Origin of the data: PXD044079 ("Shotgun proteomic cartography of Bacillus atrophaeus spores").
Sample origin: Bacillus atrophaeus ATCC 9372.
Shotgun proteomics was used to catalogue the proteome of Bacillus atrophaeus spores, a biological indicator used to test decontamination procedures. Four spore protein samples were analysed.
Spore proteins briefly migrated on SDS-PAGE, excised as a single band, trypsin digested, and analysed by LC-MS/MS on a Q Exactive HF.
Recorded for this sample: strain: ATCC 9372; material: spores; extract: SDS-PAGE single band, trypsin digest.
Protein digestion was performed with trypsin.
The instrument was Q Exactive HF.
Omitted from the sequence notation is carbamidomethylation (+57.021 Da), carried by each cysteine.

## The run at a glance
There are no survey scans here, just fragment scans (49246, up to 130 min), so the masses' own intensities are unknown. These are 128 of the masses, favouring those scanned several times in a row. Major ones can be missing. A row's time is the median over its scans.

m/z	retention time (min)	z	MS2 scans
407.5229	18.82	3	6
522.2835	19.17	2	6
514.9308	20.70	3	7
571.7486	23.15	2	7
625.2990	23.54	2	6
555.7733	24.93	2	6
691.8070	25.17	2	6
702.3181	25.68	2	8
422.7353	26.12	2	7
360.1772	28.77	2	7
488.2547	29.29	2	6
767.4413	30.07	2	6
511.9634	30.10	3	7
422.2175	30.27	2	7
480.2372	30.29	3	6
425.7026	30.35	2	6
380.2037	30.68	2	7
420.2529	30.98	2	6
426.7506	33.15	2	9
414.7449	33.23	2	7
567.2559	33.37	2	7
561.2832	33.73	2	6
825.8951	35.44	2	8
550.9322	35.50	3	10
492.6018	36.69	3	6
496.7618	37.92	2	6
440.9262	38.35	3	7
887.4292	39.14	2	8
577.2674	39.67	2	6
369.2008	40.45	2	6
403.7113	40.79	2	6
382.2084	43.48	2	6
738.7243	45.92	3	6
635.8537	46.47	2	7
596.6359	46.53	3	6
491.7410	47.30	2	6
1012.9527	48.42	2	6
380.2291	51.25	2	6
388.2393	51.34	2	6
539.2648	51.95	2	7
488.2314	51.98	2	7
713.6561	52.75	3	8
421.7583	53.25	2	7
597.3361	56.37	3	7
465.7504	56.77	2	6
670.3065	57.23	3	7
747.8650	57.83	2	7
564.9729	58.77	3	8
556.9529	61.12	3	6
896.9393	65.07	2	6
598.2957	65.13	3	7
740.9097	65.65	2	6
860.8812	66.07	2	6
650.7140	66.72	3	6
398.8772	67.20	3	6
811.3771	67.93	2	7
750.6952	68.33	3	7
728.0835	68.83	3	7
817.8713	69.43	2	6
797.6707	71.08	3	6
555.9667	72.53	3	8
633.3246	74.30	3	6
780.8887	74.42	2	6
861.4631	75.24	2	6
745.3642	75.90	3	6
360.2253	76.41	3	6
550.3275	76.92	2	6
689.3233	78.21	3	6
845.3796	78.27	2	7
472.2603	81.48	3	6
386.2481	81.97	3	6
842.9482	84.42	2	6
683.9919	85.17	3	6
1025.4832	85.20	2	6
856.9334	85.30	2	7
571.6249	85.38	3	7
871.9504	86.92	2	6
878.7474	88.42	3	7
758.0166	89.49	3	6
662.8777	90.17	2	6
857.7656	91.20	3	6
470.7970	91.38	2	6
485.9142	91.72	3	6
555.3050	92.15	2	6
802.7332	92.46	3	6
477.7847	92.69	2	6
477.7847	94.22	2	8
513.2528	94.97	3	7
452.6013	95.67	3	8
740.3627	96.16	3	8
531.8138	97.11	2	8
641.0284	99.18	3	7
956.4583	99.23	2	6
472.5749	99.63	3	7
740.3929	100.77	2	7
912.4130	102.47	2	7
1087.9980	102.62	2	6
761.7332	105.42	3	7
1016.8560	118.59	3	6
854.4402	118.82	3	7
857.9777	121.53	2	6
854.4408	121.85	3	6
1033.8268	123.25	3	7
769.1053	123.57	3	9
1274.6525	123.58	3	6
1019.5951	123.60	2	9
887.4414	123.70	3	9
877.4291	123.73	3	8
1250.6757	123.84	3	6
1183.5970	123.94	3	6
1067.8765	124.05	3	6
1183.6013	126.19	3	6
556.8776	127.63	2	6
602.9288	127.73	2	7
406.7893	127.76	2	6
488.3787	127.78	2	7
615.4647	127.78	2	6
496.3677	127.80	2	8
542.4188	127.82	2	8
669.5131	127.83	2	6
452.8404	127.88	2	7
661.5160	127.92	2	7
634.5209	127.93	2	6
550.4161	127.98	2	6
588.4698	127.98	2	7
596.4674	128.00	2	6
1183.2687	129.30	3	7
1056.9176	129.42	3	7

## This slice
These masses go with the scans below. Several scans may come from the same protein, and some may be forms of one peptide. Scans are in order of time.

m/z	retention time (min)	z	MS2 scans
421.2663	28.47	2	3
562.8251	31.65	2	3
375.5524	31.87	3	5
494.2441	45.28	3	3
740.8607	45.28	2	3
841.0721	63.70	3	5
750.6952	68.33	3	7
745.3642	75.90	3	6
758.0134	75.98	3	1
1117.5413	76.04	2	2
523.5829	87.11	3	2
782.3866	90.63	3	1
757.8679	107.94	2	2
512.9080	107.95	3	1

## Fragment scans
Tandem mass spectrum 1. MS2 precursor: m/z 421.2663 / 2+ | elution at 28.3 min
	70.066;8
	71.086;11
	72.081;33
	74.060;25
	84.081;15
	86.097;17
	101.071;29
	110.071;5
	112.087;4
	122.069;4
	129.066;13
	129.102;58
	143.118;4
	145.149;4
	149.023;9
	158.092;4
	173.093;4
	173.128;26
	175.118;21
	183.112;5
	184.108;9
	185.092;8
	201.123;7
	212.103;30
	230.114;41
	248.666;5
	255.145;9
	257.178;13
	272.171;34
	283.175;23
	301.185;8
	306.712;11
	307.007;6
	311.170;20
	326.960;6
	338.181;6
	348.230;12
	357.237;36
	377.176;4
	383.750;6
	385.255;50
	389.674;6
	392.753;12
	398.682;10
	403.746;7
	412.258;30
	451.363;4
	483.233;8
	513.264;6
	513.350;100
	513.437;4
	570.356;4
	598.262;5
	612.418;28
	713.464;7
Putative peptide: GATVKIPR
How sure: almost certain
Close rivals: none
Source protein: Oxalate decarboxylase (BATR1942_14555, A0ABN3ZFJ5)
Peaks accounted for: [(70.066, "immonium P"), (72.081, "immonium V"), (74.060, "immonium T"), (84.081, "immonium K-17"), (86.097, "immonium L/I"), (101.071, "a2"), (112.087, "immonium R-17"), (129.066, "b2"), (158.092, "y1-17"), (173.093, "AT internal"), (173.128, "TV-28 internal"), (175.118, "y1"), (183.112, "TV-18 internal"), (201.123, "TV internal"), (212.103, "b3-18"), (230.114, "b3"), (248.666, "y4-17^2+"), (255.145, "y2-17"), (257.178, "y4^2+"), (272.171, "y2"), (306.712, "y5^2+"), (311.170, "b4-18"), (348.230, "y6-18^2+"), (357.237, "y6^2+"), (383.750, "y7-18^2+"), (385.255, "y3"), (392.753, "y7^2+"), (412.258, "p-18^2+"), (513.350, "y4"), (570.356, "b6"), (612.418, "y5"), (713.464, "y6")]

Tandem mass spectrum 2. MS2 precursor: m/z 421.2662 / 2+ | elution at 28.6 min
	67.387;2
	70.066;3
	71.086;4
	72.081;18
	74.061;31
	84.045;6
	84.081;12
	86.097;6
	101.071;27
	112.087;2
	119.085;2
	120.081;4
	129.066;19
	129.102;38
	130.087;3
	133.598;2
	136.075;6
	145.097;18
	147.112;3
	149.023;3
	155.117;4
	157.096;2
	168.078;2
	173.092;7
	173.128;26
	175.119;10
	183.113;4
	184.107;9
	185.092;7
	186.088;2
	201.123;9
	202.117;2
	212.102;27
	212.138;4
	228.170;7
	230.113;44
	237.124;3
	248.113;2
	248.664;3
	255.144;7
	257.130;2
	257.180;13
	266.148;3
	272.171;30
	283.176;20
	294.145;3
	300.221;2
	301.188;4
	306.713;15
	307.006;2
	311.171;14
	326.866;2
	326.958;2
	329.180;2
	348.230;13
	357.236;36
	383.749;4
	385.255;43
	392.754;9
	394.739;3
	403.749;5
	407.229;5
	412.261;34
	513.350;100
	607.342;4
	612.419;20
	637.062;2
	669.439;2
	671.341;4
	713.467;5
The same precursor as scan 1 and at about the same time. The peaks in common include that scan's y3, y4, y4^2+, y5, y5^2+, y6, y6^2+ and y7^2+.
Putative peptide: GATVKIPR
How sure: almost certain
Close rivals: none
Source protein: Oxalate decarboxylase (BATR1942_14555, A0ABN3ZFJ5)
Peaks accounted for: [(70.066, "immonium P"), (72.081, "immonium V"), (74.061, "immonium T"), (84.081, "immonium K-17"), (86.097, "immonium L/I"), (101.071, "a2"), (112.087, "immonium R-17"), (129.066, "b2"), (145.097, "AT-28 internal"), (173.092, "AT internal"), (173.128, "TV-28 internal"), (175.119, "y1"), (183.113, "TV-18 internal"), (201.123, "TV internal"), (202.117, "a3"), (212.102, "b3-18"), (228.170, "VK internal"), (230.113, "b3"), (248.664, "y4-17^2+"), (255.144, "y2-17"), (257.180, "y4^2+"), (272.171, "y2"), (301.188, "a4"), (306.713, "y5^2+"), (311.171, "b4-18"), (329.180, "b4"), (348.230, "y6-18^2+"), (357.236, "y6^2+"), (383.749, "y7-18^2+"), (385.255, "y3"), (392.754, "y7^2+"), (412.261, "p-18^2+"), (513.350, "y4"), (612.419, "y5"), (713.467, "y6")]

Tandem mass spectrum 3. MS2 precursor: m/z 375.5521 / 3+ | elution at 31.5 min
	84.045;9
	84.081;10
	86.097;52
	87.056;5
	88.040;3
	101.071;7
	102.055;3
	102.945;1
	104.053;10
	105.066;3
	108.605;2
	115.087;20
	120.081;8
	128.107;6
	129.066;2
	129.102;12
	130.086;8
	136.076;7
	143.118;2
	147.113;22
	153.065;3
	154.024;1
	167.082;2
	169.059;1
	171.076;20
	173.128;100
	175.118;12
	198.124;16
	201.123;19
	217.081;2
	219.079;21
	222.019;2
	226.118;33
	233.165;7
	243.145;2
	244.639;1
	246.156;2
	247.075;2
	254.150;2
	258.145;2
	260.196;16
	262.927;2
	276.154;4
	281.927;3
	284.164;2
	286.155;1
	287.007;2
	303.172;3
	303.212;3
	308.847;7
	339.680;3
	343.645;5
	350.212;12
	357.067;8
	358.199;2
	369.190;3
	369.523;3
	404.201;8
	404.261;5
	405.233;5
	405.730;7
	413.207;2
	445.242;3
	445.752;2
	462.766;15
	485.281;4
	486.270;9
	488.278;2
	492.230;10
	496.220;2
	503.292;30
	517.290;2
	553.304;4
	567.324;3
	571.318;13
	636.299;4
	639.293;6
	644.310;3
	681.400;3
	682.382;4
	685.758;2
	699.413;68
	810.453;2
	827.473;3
Putative peptide: SIPQPIRGEK
How sure: almost certain
Close rivals: none
Source protein: Oxalate decarboxylase (BATR1942_14555, A0ABN3ZFJ5)
Peaks accounted for: [(84.045, "immonium E-18"), (84.081, "immonium K-17"), (86.097, "immonium L/I"), (101.071, "immonium Q"), (102.055, "immonium E"), (129.102, "y1-18"), (130.086, "y1-17"), (147.113, "y1"), (173.128, "a2"), (198.124, "PQ-28 internal"), (201.123, "b2"), (226.118, "PQ internal"), (258.145, "y2-18"), (276.154, "y2"), (308.847, "y8^3+"), (350.212, "y6^2+"), (405.233, "y7-18^2+"), (405.730, "y7-17^2+"), (462.766, "y8^2+"), (681.400, "y6-18"), (682.382, "y6-17"), (699.413, "y6"), (810.453, "y7-17"), (827.473, "y7")]

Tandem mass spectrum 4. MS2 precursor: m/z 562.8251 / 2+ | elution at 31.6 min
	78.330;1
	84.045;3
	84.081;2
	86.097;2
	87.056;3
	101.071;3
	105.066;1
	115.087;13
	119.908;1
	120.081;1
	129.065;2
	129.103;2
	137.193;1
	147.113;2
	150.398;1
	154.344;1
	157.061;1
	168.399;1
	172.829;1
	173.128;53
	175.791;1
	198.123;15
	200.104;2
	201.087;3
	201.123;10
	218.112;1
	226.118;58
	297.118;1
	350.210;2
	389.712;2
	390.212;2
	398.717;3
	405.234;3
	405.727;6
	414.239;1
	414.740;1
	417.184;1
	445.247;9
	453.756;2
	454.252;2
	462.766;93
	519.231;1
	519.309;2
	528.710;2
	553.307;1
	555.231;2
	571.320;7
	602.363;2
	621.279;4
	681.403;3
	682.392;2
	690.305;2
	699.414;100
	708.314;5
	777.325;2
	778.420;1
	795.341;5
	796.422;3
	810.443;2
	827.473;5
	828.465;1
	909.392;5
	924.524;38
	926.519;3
Same neutral mass as scan 3, in a different charge state and at about the same time. Shared peaks include that scan's b2, y1, y6, y6^2+, y7 and y8^2+.
Putative peptide: SIPQPIRGEK
How sure: almost certain
Close rivals: none
Source protein: Oxalate decarboxylase (BATR1942_14555, A0ABN3ZFJ5)
Peaks accounted for: [(84.045, "immonium E-18"), (84.081, "immonium K-17"), (86.097, "immonium L/I"), (101.071, "immonium Q"), (129.103, "y1-18"), (147.113, "y1"), (173.128, "a2"), (198.123, "PQ-28 internal"), (201.123, "b2"), (226.118, "PQ internal"), (350.210, "y6^2+"), (405.234, "y7-18^2+"), (405.727, "y7-17^2+"), (414.239, "y7^2+"), (414.740, "y7^2+ M+1"), (453.756, "y8-18^2+"), (454.252, "y8-17^2+"), (462.766, "y8^2+"), (519.309, "y9^2+"), (553.307, "PIRGE internal"), (602.363, "y5"), (681.403, "y6-18"), (682.392, "y6-17"), (699.414, "y6"), (810.443, "y7-17"), (827.473, "y7"), (924.524, "y8")]
Probable co-eluting peptide: MREFGSSNQA [z=2] - y2 218.112, b5 621.279, b6 708.314, b7 795.341, b8 909.392

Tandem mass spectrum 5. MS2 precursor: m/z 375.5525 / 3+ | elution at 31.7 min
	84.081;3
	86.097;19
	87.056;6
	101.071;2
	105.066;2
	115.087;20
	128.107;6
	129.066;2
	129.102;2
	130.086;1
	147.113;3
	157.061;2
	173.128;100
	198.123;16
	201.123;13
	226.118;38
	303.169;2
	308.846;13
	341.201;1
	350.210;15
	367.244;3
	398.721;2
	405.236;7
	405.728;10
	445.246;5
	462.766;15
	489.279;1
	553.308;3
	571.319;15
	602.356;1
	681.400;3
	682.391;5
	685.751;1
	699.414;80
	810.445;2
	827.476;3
Same neutral mass as scan 4, in a different charge state and at about the same time. Recurring here: that scan's b2, y1, y5, y6, y6^2+, y7 and y8^2+.
Putative peptide: SIPQPIRGEK
How sure: almost certain
Close rivals: none
Source protein: Oxalate decarboxylase (BATR1942_14555, A0ABN3ZFJ5)
Peaks accounted for: [(84.081, "immonium K-17"), (86.097, "immonium L/I"), (101.071, "immonium Q"), (129.102, "y1-18"), (130.086, "y1-17"), (147.113, "y1"), (173.128, "a2"), (198.123, "PQ-28 internal"), (201.123, "b2"), (226.118, "PQ internal"), (308.846, "y8^3+"), (341.201, "y6-18^2+"), (350.210, "y6^2+"), (367.244, "PIR internal"), (405.236, "y7-18^2+"), (405.728, "y7-17^2+"), (462.766, "y8^2+"), (489.279, "y4"), (553.308, "PIRGE internal"), (602.356, "y5"), (681.400, "y6-18"), (682.391, "y6-17"), (699.414, "y6"), (810.445, "y7-17"), (827.476, "y7")]

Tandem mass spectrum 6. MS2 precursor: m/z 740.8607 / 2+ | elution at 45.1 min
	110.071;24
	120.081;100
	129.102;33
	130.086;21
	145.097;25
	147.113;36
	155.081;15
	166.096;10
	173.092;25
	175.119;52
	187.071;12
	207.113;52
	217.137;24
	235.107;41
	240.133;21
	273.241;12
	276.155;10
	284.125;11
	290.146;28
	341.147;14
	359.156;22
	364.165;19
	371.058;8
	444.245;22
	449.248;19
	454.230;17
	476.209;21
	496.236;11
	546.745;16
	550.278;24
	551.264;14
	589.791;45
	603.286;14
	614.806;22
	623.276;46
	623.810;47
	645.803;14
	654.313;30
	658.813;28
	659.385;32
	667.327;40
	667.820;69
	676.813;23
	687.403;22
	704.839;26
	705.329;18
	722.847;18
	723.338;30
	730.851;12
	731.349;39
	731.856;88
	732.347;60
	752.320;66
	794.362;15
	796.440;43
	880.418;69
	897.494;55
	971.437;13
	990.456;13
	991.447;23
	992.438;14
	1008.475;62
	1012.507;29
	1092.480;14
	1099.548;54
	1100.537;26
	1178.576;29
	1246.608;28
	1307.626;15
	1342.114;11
Putative peptide: FSFSDTHNRLEK
How sure: almost certain
Close rivals: none
Source protein: Oxalate decarboxylase (BATR1942_14555, A0ABN3ZFJ5)
Peaks accounted for: [(110.071, "immonium H"), (120.081, "immonium F"), (129.102, "y1-18"), (130.086, "y1-17"), (147.113, "y1"), (207.113, "a2"), (235.107, "b2"), (276.155, "y2"), (364.165, "b3-18"), (449.248, "y7^2+"), (546.745, "b9^2+"), (550.278, "y9^2+"), (603.286, "b10^2+"), (614.806, "y10-18^2+"), (623.810, "y10^2+"), (659.385, "y5"), (667.327, "y11^2+"), (731.856, "p-18^2+"), (732.347, "p-17^2+"), (796.440, "y6"), (897.494, "y7"), (1012.507, "y8"), (1092.480, "b9"), (1099.548, "y9"), (1246.608, "y10")]
Probable co-eluting peptide: ATEGLQKEFGEDR [z=2] - b2 173.092, y1 175.119, y2 290.146, b4 359.156, y4 476.209, y5 623.276, y6 752.320, y7 880.418, y8 1008.475, y10 1178.576, y11 1307.626

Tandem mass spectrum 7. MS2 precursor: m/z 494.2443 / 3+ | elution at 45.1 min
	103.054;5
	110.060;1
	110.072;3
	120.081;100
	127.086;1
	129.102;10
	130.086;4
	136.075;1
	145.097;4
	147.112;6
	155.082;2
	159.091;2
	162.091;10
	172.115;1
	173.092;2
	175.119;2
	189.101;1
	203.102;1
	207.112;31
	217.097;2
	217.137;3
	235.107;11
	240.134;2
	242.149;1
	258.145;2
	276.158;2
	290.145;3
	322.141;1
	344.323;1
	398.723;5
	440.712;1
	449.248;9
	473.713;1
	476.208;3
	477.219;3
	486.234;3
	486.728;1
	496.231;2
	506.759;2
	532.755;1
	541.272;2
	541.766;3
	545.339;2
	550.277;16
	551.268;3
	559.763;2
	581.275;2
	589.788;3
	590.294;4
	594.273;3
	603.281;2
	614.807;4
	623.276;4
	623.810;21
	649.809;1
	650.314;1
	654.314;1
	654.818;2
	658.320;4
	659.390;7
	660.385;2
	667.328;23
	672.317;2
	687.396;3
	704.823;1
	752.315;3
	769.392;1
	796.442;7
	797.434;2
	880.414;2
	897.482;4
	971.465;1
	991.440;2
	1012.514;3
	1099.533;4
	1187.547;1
Same neutral mass as scan 6, at another charge and at about the same time. Recurring here: scan 6's y6, y7, y7^2+, y8, y9, y9^2+, y10^2+ and y11^2+.
Putative peptide: FSFSDTHNRLEK
How sure: almost certain
Close rivals: none
Source protein: Oxalate decarboxylase (BATR1942_14555, A0ABN3ZFJ5)
Peaks accounted for: [(110.072, "immonium H"), (120.081, "immonium F"), (129.102, "y1-18"), (130.086, "y1-17"), (147.112, "y1"), (207.112, "a2"), (217.097, "b2-18"), (235.107, "b2"), (258.145, "y2-18"), (276.158, "y2"), (322.141, "SFS internal"), (398.723, "y6^2+"), (449.248, "y7^2+"), (506.759, "y8^2+"), (541.272, "y9-18^2+"), (541.766, "y9-17^2+"), (545.339, "y4"), (550.277, "y9^2+"), (594.273, "b10-18^2+"), (603.281, "b10^2+"), (614.807, "y10-18^2+"), (623.810, "y10^2+"), (658.320, "y11-18^2+"), (659.390, "y5"), (667.328, "y11^2+"), (796.442, "y6"), (897.482, "y7"), (1012.514, "y8"), (1099.533, "y9"), (1187.547, "b10-18")]
Probable co-eluting peptide: ATEGLQKEFGEDR [z=3] - b2 173.092, y1 175.119, y2 290.145, y4 476.208, y5 623.276, y6 752.315, y7 880.414

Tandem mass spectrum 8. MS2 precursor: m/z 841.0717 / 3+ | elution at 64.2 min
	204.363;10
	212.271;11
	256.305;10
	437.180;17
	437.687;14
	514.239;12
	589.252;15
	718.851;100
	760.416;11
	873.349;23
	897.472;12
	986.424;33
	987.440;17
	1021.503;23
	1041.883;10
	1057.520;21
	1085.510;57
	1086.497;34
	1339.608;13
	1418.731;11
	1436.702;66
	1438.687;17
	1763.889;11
Putative peptide: DRQNPDM(+15.99)LVPPETDHGTVENLK
How sure: highly likely
Close rivals: none
Source protein: Oxalate decarboxylase (BATR1942_14555, A0ABN3ZFJ5)
Peaks accounted for: [(437.180, "b7^2+"), (514.239, "b4"), (718.851, "y13^2+"), (760.416, "y7"), (873.349, "b7"), (897.472, "y8"), (986.424, "b8"), (1021.503, "b9-64"), (1085.510, "b9"), (1436.702, "y13")]

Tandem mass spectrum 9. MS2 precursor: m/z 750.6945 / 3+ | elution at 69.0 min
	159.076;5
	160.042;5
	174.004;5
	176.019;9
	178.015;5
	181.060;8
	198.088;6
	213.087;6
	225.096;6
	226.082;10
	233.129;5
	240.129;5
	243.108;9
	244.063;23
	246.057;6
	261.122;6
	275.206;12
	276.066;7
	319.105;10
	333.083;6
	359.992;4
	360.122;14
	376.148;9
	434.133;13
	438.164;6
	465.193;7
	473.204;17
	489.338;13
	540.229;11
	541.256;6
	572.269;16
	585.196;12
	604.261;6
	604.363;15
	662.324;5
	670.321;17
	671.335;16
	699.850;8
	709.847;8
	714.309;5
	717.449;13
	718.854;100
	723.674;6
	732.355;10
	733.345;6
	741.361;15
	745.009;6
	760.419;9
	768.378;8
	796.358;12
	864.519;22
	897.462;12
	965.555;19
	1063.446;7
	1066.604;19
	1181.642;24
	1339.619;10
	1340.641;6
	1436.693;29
Compared with scan 8, the neutral mass is about 271.13 Da lighter. Recurring here: that scan's y7, y8, y13 and y13^2+. Shifted by that mass: scan 8's b4 to 243.108 (b2 here).
Putative peptide: QNPDM(+15.99)LVPPETDHGTVENLK
How sure: highly likely
Close rivals: none
Source protein: Oxalate decarboxylase (BATR1942_14555, A0ABN3ZFJ5)
Peaks accounted for: [(225.096, "b2-18"), (226.082, "b2-17"), (243.108, "b2"), (360.122, "PDM(+15.99) internal"), (376.148, "DM(+15.99)L internal"), (438.164, "b4-17"), (473.204, "PDM(+15.99)L internal"), (540.229, "PPETD internal"), (572.269, "PDM(+15.99)LV internal"), (585.196, "b5-17"), (670.321, "y12^2+"), (709.847, "y13-18^2+"), (718.854, "y13^2+"), (745.009, "p-17^3+"), (760.419, "y7"), (768.378, "y14^2+"), (796.358, "b7-18"), (897.462, "y8"), (1339.619, "y12"), (1436.693, "y13")]

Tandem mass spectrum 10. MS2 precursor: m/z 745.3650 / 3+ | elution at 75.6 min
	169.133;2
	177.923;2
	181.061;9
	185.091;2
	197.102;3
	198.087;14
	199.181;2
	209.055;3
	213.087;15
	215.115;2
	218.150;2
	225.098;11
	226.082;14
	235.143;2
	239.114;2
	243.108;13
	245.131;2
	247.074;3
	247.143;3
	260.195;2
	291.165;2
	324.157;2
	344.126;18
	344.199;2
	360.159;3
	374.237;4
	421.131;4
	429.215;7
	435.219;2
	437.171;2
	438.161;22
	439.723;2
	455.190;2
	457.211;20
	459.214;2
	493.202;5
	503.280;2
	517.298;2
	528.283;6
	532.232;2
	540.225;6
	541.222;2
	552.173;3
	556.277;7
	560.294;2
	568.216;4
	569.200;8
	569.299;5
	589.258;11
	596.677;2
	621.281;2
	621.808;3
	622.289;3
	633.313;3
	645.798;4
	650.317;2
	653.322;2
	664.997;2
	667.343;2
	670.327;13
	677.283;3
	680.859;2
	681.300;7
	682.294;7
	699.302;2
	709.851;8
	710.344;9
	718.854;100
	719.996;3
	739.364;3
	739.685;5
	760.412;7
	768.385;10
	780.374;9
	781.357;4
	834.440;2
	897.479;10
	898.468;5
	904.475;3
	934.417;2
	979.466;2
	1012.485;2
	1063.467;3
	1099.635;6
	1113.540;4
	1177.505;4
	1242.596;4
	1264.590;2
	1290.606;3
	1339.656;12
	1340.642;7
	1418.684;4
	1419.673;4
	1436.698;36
Compared with scan 9, this peptide measures about 15.99 Da lighter. Shared peaks include scan 9's b2, y7, y8, y12^2+, y13, y13^2+ and y14^2+.
Putative peptide: QNPDMLVPPETDHGTVENLK
How sure: almost certain
Close rivals: none
Source protein: Oxalate decarboxylase (BATR1942_14555, A0ABN3ZFJ5)
Peaks accounted for: [(185.091, "PD-28 internal"), (213.087, "PD internal"), (215.115, "a2"), (225.098, "b2-18"), (226.082, "b2-17"), (243.108, "b2"), (245.131, "ML internal"), (247.074, "DM internal"), (260.195, "y2"), (324.157, "PPE internal"), (344.126, "PDM internal"), (344.199, "MLV internal"), (360.159, "DML internal"), (374.237, "y3"), (437.171, "b4-18"), (438.161, "b4-17"), (455.190, "b4"), (457.211, "PDML internal"), (503.280, "y4"), (540.225, "PPETD internal"), (556.277, "PDMLV internal"), (568.216, "b5-18"), (569.200, "b5-17"), (621.808, "y11^2+"), (670.327, "y12^2+"), (677.283, "PPETDH internal"), (681.300, "b6-18"), (682.294, "b6-17"), (699.302, "b6"), (709.851, "y13-18^2+"), (710.344, "y13-17^2+"), (718.854, "y13^2+"), (739.364, "p-18^3+"), (739.685, "p-17^3+"), (760.412, "y7"), (768.385, "y14^2+"), (780.374, "b7-18"), (781.357, "b7-17"), (897.479, "y8"), (1113.540, "y10"), (1242.596, "y11"), (1339.656, "y12"), (1418.684, "y13-18"), (1419.673, "y13-17"), (1436.698, "y13")]

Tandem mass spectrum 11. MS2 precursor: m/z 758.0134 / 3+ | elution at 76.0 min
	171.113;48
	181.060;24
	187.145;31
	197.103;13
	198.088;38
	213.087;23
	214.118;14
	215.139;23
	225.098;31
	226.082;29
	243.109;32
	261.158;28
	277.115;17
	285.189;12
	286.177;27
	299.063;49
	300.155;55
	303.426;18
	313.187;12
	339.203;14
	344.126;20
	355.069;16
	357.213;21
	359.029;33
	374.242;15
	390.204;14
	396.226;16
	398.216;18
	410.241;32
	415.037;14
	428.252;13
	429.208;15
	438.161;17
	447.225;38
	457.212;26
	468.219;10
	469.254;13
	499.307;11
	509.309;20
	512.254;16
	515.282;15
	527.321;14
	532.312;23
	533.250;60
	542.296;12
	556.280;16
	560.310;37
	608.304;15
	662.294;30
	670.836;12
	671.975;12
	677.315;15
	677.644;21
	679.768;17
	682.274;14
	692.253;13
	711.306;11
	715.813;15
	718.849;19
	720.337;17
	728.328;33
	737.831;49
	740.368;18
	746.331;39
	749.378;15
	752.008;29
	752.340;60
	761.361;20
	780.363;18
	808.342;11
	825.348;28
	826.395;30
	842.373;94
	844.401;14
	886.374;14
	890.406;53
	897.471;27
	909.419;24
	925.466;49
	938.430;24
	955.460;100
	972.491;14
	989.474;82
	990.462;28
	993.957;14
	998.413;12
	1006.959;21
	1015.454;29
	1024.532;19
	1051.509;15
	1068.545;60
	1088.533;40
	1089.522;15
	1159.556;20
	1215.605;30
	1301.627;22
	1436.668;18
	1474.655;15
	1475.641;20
Putative peptide: unknown

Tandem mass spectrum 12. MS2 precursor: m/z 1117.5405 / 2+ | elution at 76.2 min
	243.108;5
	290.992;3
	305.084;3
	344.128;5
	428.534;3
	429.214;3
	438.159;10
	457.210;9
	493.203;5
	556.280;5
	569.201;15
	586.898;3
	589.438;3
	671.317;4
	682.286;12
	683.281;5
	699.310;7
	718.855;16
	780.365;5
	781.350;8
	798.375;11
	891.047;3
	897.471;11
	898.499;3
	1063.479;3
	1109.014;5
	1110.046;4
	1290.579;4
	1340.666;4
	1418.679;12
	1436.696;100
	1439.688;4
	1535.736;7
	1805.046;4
The same neutral mass as scan 10, at another charge. Recurring here: that scan's b2, b6, y8, y13 and y13^2+.
Putative peptide: QNPDMLVPPETDHGTVENLK
How sure: about even
Close rivals: none
Source protein: Oxalate decarboxylase (BATR1942_14555, A0ABN3ZFJ5), if the peptide is right
Peaks accounted for: [(243.108, "b2"), (344.128, "PDM internal"), (438.159, "b4-17"), (457.210, "PDML internal"), (556.280, "PDMLV internal"), (569.201, "b5-17"), (671.317, "a6"), (682.286, "b6-17"), (699.310, "b6"), (718.855, "y13^2+"), (780.365, "b7-18"), (781.350, "b7-17"), (798.375, "b7"), (897.471, "y8"), (1109.014, "p-17^2+"), (1418.679, "y13-18"), (1436.696, "y13")]

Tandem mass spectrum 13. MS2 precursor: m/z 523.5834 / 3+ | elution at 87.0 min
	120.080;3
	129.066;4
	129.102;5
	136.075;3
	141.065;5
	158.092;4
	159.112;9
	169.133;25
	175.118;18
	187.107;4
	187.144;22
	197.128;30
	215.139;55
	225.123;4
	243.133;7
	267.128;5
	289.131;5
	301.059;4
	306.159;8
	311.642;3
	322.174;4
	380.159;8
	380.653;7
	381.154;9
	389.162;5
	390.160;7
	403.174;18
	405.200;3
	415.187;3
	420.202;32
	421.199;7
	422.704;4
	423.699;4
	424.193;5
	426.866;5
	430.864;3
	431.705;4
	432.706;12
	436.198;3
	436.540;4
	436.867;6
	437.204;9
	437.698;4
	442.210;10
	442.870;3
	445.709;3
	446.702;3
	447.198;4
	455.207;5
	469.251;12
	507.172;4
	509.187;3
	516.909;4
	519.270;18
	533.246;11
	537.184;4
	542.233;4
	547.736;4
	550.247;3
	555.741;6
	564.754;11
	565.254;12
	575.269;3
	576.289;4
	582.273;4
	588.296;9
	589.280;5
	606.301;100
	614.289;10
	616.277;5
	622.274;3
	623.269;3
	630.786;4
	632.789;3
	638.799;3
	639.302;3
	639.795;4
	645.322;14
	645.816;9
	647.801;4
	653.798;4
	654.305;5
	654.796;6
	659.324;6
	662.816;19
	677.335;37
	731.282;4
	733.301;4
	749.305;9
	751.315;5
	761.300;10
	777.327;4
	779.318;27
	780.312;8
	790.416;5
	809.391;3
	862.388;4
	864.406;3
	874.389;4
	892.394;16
Putative peptide: ELPVSDNIASVNMR with an aluminium ion in place of three protons (+23.958 Da); the site is not settled
How sure: highly likely
Close rivals: none
Source protein: Oxalate decarboxylase (BATR1942_14555, A0ABN3ZFJ5)
Peaks accounted for: [(158.092, "y1-17"), (159.112, "VS-28 internal"), (169.133, "PV-28 internal"), (175.118, "y1"), (187.107, "VS internal"), (197.128, "PV internal"), (215.139, "a2"), (225.123, "b2-18"), (243.133, "b2"), (289.131, "y2-17"), (306.159, "y2"), (322.174, "b3-18"), (403.174, "y3-17"), (420.202, "y3"), (442.870, "y12^3+"), (519.270, "y4"), (537.184, "PVSD(+23.96)N internal"), (588.296, "y5-18"), (589.280, "y5-17"), (606.301, "y5"), (654.796, "y12-18^2+"), (659.324, "y6-18"), (677.335, "y6"), (751.315, "a7"), (761.300, "b7-18"), (779.318, "b7"), (790.416, "y7"), (864.406, "a8"), (874.389, "b8-18"), (892.394, "b8")]

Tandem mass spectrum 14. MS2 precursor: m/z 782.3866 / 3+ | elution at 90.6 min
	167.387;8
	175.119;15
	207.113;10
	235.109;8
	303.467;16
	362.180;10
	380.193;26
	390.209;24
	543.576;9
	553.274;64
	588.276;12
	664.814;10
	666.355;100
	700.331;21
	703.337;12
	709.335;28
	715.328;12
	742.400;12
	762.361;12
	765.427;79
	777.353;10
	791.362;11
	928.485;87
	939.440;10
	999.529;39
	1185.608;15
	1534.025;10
Putative peptide: ELHWHKEAEWAYVIYGSAR
How sure: almost certain
Close rivals: none
Source protein: Oxalate decarboxylase (BATR1942_14555, A0ABN3ZFJ5)
Peaks accounted for: [(175.119, "y1"), (207.113, "AY-28 internal"), (235.109, "AY internal"), (362.180, "b3-18"), (380.193, "b3"), (390.209, "y4"), (553.274, "y5"), (664.814, "b10-18^2+"), (666.355, "y6"), (700.331, "b11-18^2+"), (703.337, "b5"), (709.335, "b11^2+"), (765.427, "y7"), (928.485, "y8"), (999.529, "y9"), (1185.608, "y10")]

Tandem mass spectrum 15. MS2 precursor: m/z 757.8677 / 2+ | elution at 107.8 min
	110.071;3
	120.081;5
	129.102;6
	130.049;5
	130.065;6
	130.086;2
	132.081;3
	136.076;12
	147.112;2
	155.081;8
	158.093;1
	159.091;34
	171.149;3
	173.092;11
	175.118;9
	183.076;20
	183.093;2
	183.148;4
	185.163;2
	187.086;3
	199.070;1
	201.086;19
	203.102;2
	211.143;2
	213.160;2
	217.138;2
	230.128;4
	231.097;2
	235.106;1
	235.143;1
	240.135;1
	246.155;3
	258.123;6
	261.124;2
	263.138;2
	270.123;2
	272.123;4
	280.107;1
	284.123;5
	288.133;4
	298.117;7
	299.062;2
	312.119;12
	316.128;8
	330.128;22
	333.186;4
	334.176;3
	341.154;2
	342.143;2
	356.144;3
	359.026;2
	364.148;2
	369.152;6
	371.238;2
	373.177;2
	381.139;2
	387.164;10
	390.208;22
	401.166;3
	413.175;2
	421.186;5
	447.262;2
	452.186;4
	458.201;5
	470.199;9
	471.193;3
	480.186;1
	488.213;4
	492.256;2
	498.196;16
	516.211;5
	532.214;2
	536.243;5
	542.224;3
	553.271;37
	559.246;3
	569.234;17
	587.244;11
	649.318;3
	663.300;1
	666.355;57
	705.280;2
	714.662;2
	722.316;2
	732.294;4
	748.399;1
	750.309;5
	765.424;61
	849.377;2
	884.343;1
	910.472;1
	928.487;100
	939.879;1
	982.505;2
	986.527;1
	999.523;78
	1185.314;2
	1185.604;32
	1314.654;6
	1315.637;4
Relative to scan 14, the neutral mass is about 830.42 Da lighter. The peaks in common include scan 14's y1, y4, y5, y6, y7, y8, y9 and y10.
Putative peptide: EAEWAYVIYGSAR
How sure: almost certain
Close rivals: none
Source protein: Oxalate decarboxylase (BATR1942_14555, A0ABN3ZFJ5)
Peaks accounted for: [(136.076, "immonium Y"), (158.093, "y1-17"), (159.091, "immonium W"), (173.092, "a2"), (175.118, "y1"), (183.076, "b2-18"), (185.163, "VI-28 internal"), (201.086, "b2"), (213.160, "VI internal"), (230.128, "WA-28 internal"), (235.106, "AY internal"), (235.143, "YV-28 internal"), (246.155, "y2"), (258.123, "WA internal"), (263.138, "YV internal"), (288.133, "EW-28 internal"), (298.117, "EW-18 internal"), (312.119, "b3-18"), (316.128, "EW internal"), (330.128, "b3"), (333.186, "y3"), (334.176, "AYV internal"), (369.152, "AEW-18 internal"), (373.177, "y4-17"), (387.164, "AEW internal"), (390.208, "y4"), (421.186, "WAY internal"), (447.262, "AYVI internal"), (458.201, "AEWA internal"), (488.213, "a4"), (498.196, "b4-18"), (516.211, "b4"), (536.243, "y5-17"), (553.271, "y5"), (559.246, "a5"), (569.234, "b5-18"), (587.244, "b5"), (666.355, "y6"), (722.316, "a6"), (732.294, "b6-18"), (748.399, "y7-17"), (750.309, "b6"), (765.424, "y7"), (849.377, "b7"), (910.472, "y8-18"), (928.487, "y8"), (982.505, "y9-17"), (999.523, "y9"), (1185.604, "y10"), (1314.654, "y11")]

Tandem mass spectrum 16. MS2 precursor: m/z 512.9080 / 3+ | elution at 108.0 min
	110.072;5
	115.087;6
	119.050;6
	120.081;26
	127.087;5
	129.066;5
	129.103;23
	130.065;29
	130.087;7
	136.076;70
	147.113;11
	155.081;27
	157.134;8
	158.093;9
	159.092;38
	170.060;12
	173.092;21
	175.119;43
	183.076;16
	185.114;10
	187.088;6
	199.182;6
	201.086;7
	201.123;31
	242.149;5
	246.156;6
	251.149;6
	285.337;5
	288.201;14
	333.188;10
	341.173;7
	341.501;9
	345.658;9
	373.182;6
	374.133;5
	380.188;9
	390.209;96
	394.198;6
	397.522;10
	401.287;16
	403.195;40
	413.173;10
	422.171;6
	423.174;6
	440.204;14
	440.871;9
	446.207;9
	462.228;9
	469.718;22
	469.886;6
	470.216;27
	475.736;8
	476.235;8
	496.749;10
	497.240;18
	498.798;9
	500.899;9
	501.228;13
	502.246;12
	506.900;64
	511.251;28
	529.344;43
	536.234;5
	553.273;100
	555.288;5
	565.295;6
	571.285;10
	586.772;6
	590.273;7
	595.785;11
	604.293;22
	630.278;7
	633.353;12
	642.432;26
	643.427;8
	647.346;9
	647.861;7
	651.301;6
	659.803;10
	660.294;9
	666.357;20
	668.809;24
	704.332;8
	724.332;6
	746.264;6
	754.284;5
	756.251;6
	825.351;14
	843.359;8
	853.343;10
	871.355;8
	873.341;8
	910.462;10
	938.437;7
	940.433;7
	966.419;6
Putative peptide: none found

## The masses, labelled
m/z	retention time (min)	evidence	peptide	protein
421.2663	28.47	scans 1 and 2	GATVKIPR	Oxalate decarboxylase (A0ABN3ZFJ5)
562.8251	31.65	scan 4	SIPQPIRGEK	Oxalate decarboxylase (A0ABN3ZFJ5)
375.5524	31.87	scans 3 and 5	SIPQPIRGEK	Oxalate decarboxylase (A0ABN3ZFJ5)
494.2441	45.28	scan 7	FSFSDTHNRLEK	Oxalate decarboxylase (A0ABN3ZFJ5)
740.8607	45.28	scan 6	FSFSDTHNRLEK	Oxalate decarboxylase (A0ABN3ZFJ5)
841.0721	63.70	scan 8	DRQNPDM(+15.99)LVPPETDHGTVENLK	Oxalate decarboxylase (A0ABN3ZFJ5)
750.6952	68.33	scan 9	QNPDM(+15.99)LVPPETDHGTVENLK	Oxalate decarboxylase (A0ABN3ZFJ5)
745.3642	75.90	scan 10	QNPDMLVPPETDHGTVENLK	Oxalate decarboxylase (A0ABN3ZFJ5)
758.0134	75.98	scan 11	unlabelled	-
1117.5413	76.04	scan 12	QNPDMLVPPETDHGTVENLK (uncertain)	Oxalate decarboxylase (A0ABN3ZFJ5), if the peptide is right
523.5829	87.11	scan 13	ELPVSDNIASVNMR + an aluminium ion in place of three protons (+23.958 Da) (site open)	Oxalate decarboxylase (A0ABN3ZFJ5)
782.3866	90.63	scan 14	ELHWHKEAEWAYVIYGSAR	Oxalate decarboxylase (A0ABN3ZFJ5)
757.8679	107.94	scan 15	EAEWAYVIYGSAR	Oxalate decarboxylase (A0ABN3ZFJ5)
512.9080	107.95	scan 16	unlabelled	-

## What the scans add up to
- Scans 1, 2, 3, 4, 5, 6, 7, 8, 9, 10, 13, 14 and 15: 8 peptides of Oxalate decarboxylase (BATR1942_14555, A0ABN3ZFJ5). These scans cover residues 6-23, 28-61, 72-85 and 93-111 of its 385 residues. Scan 12 may belong here too.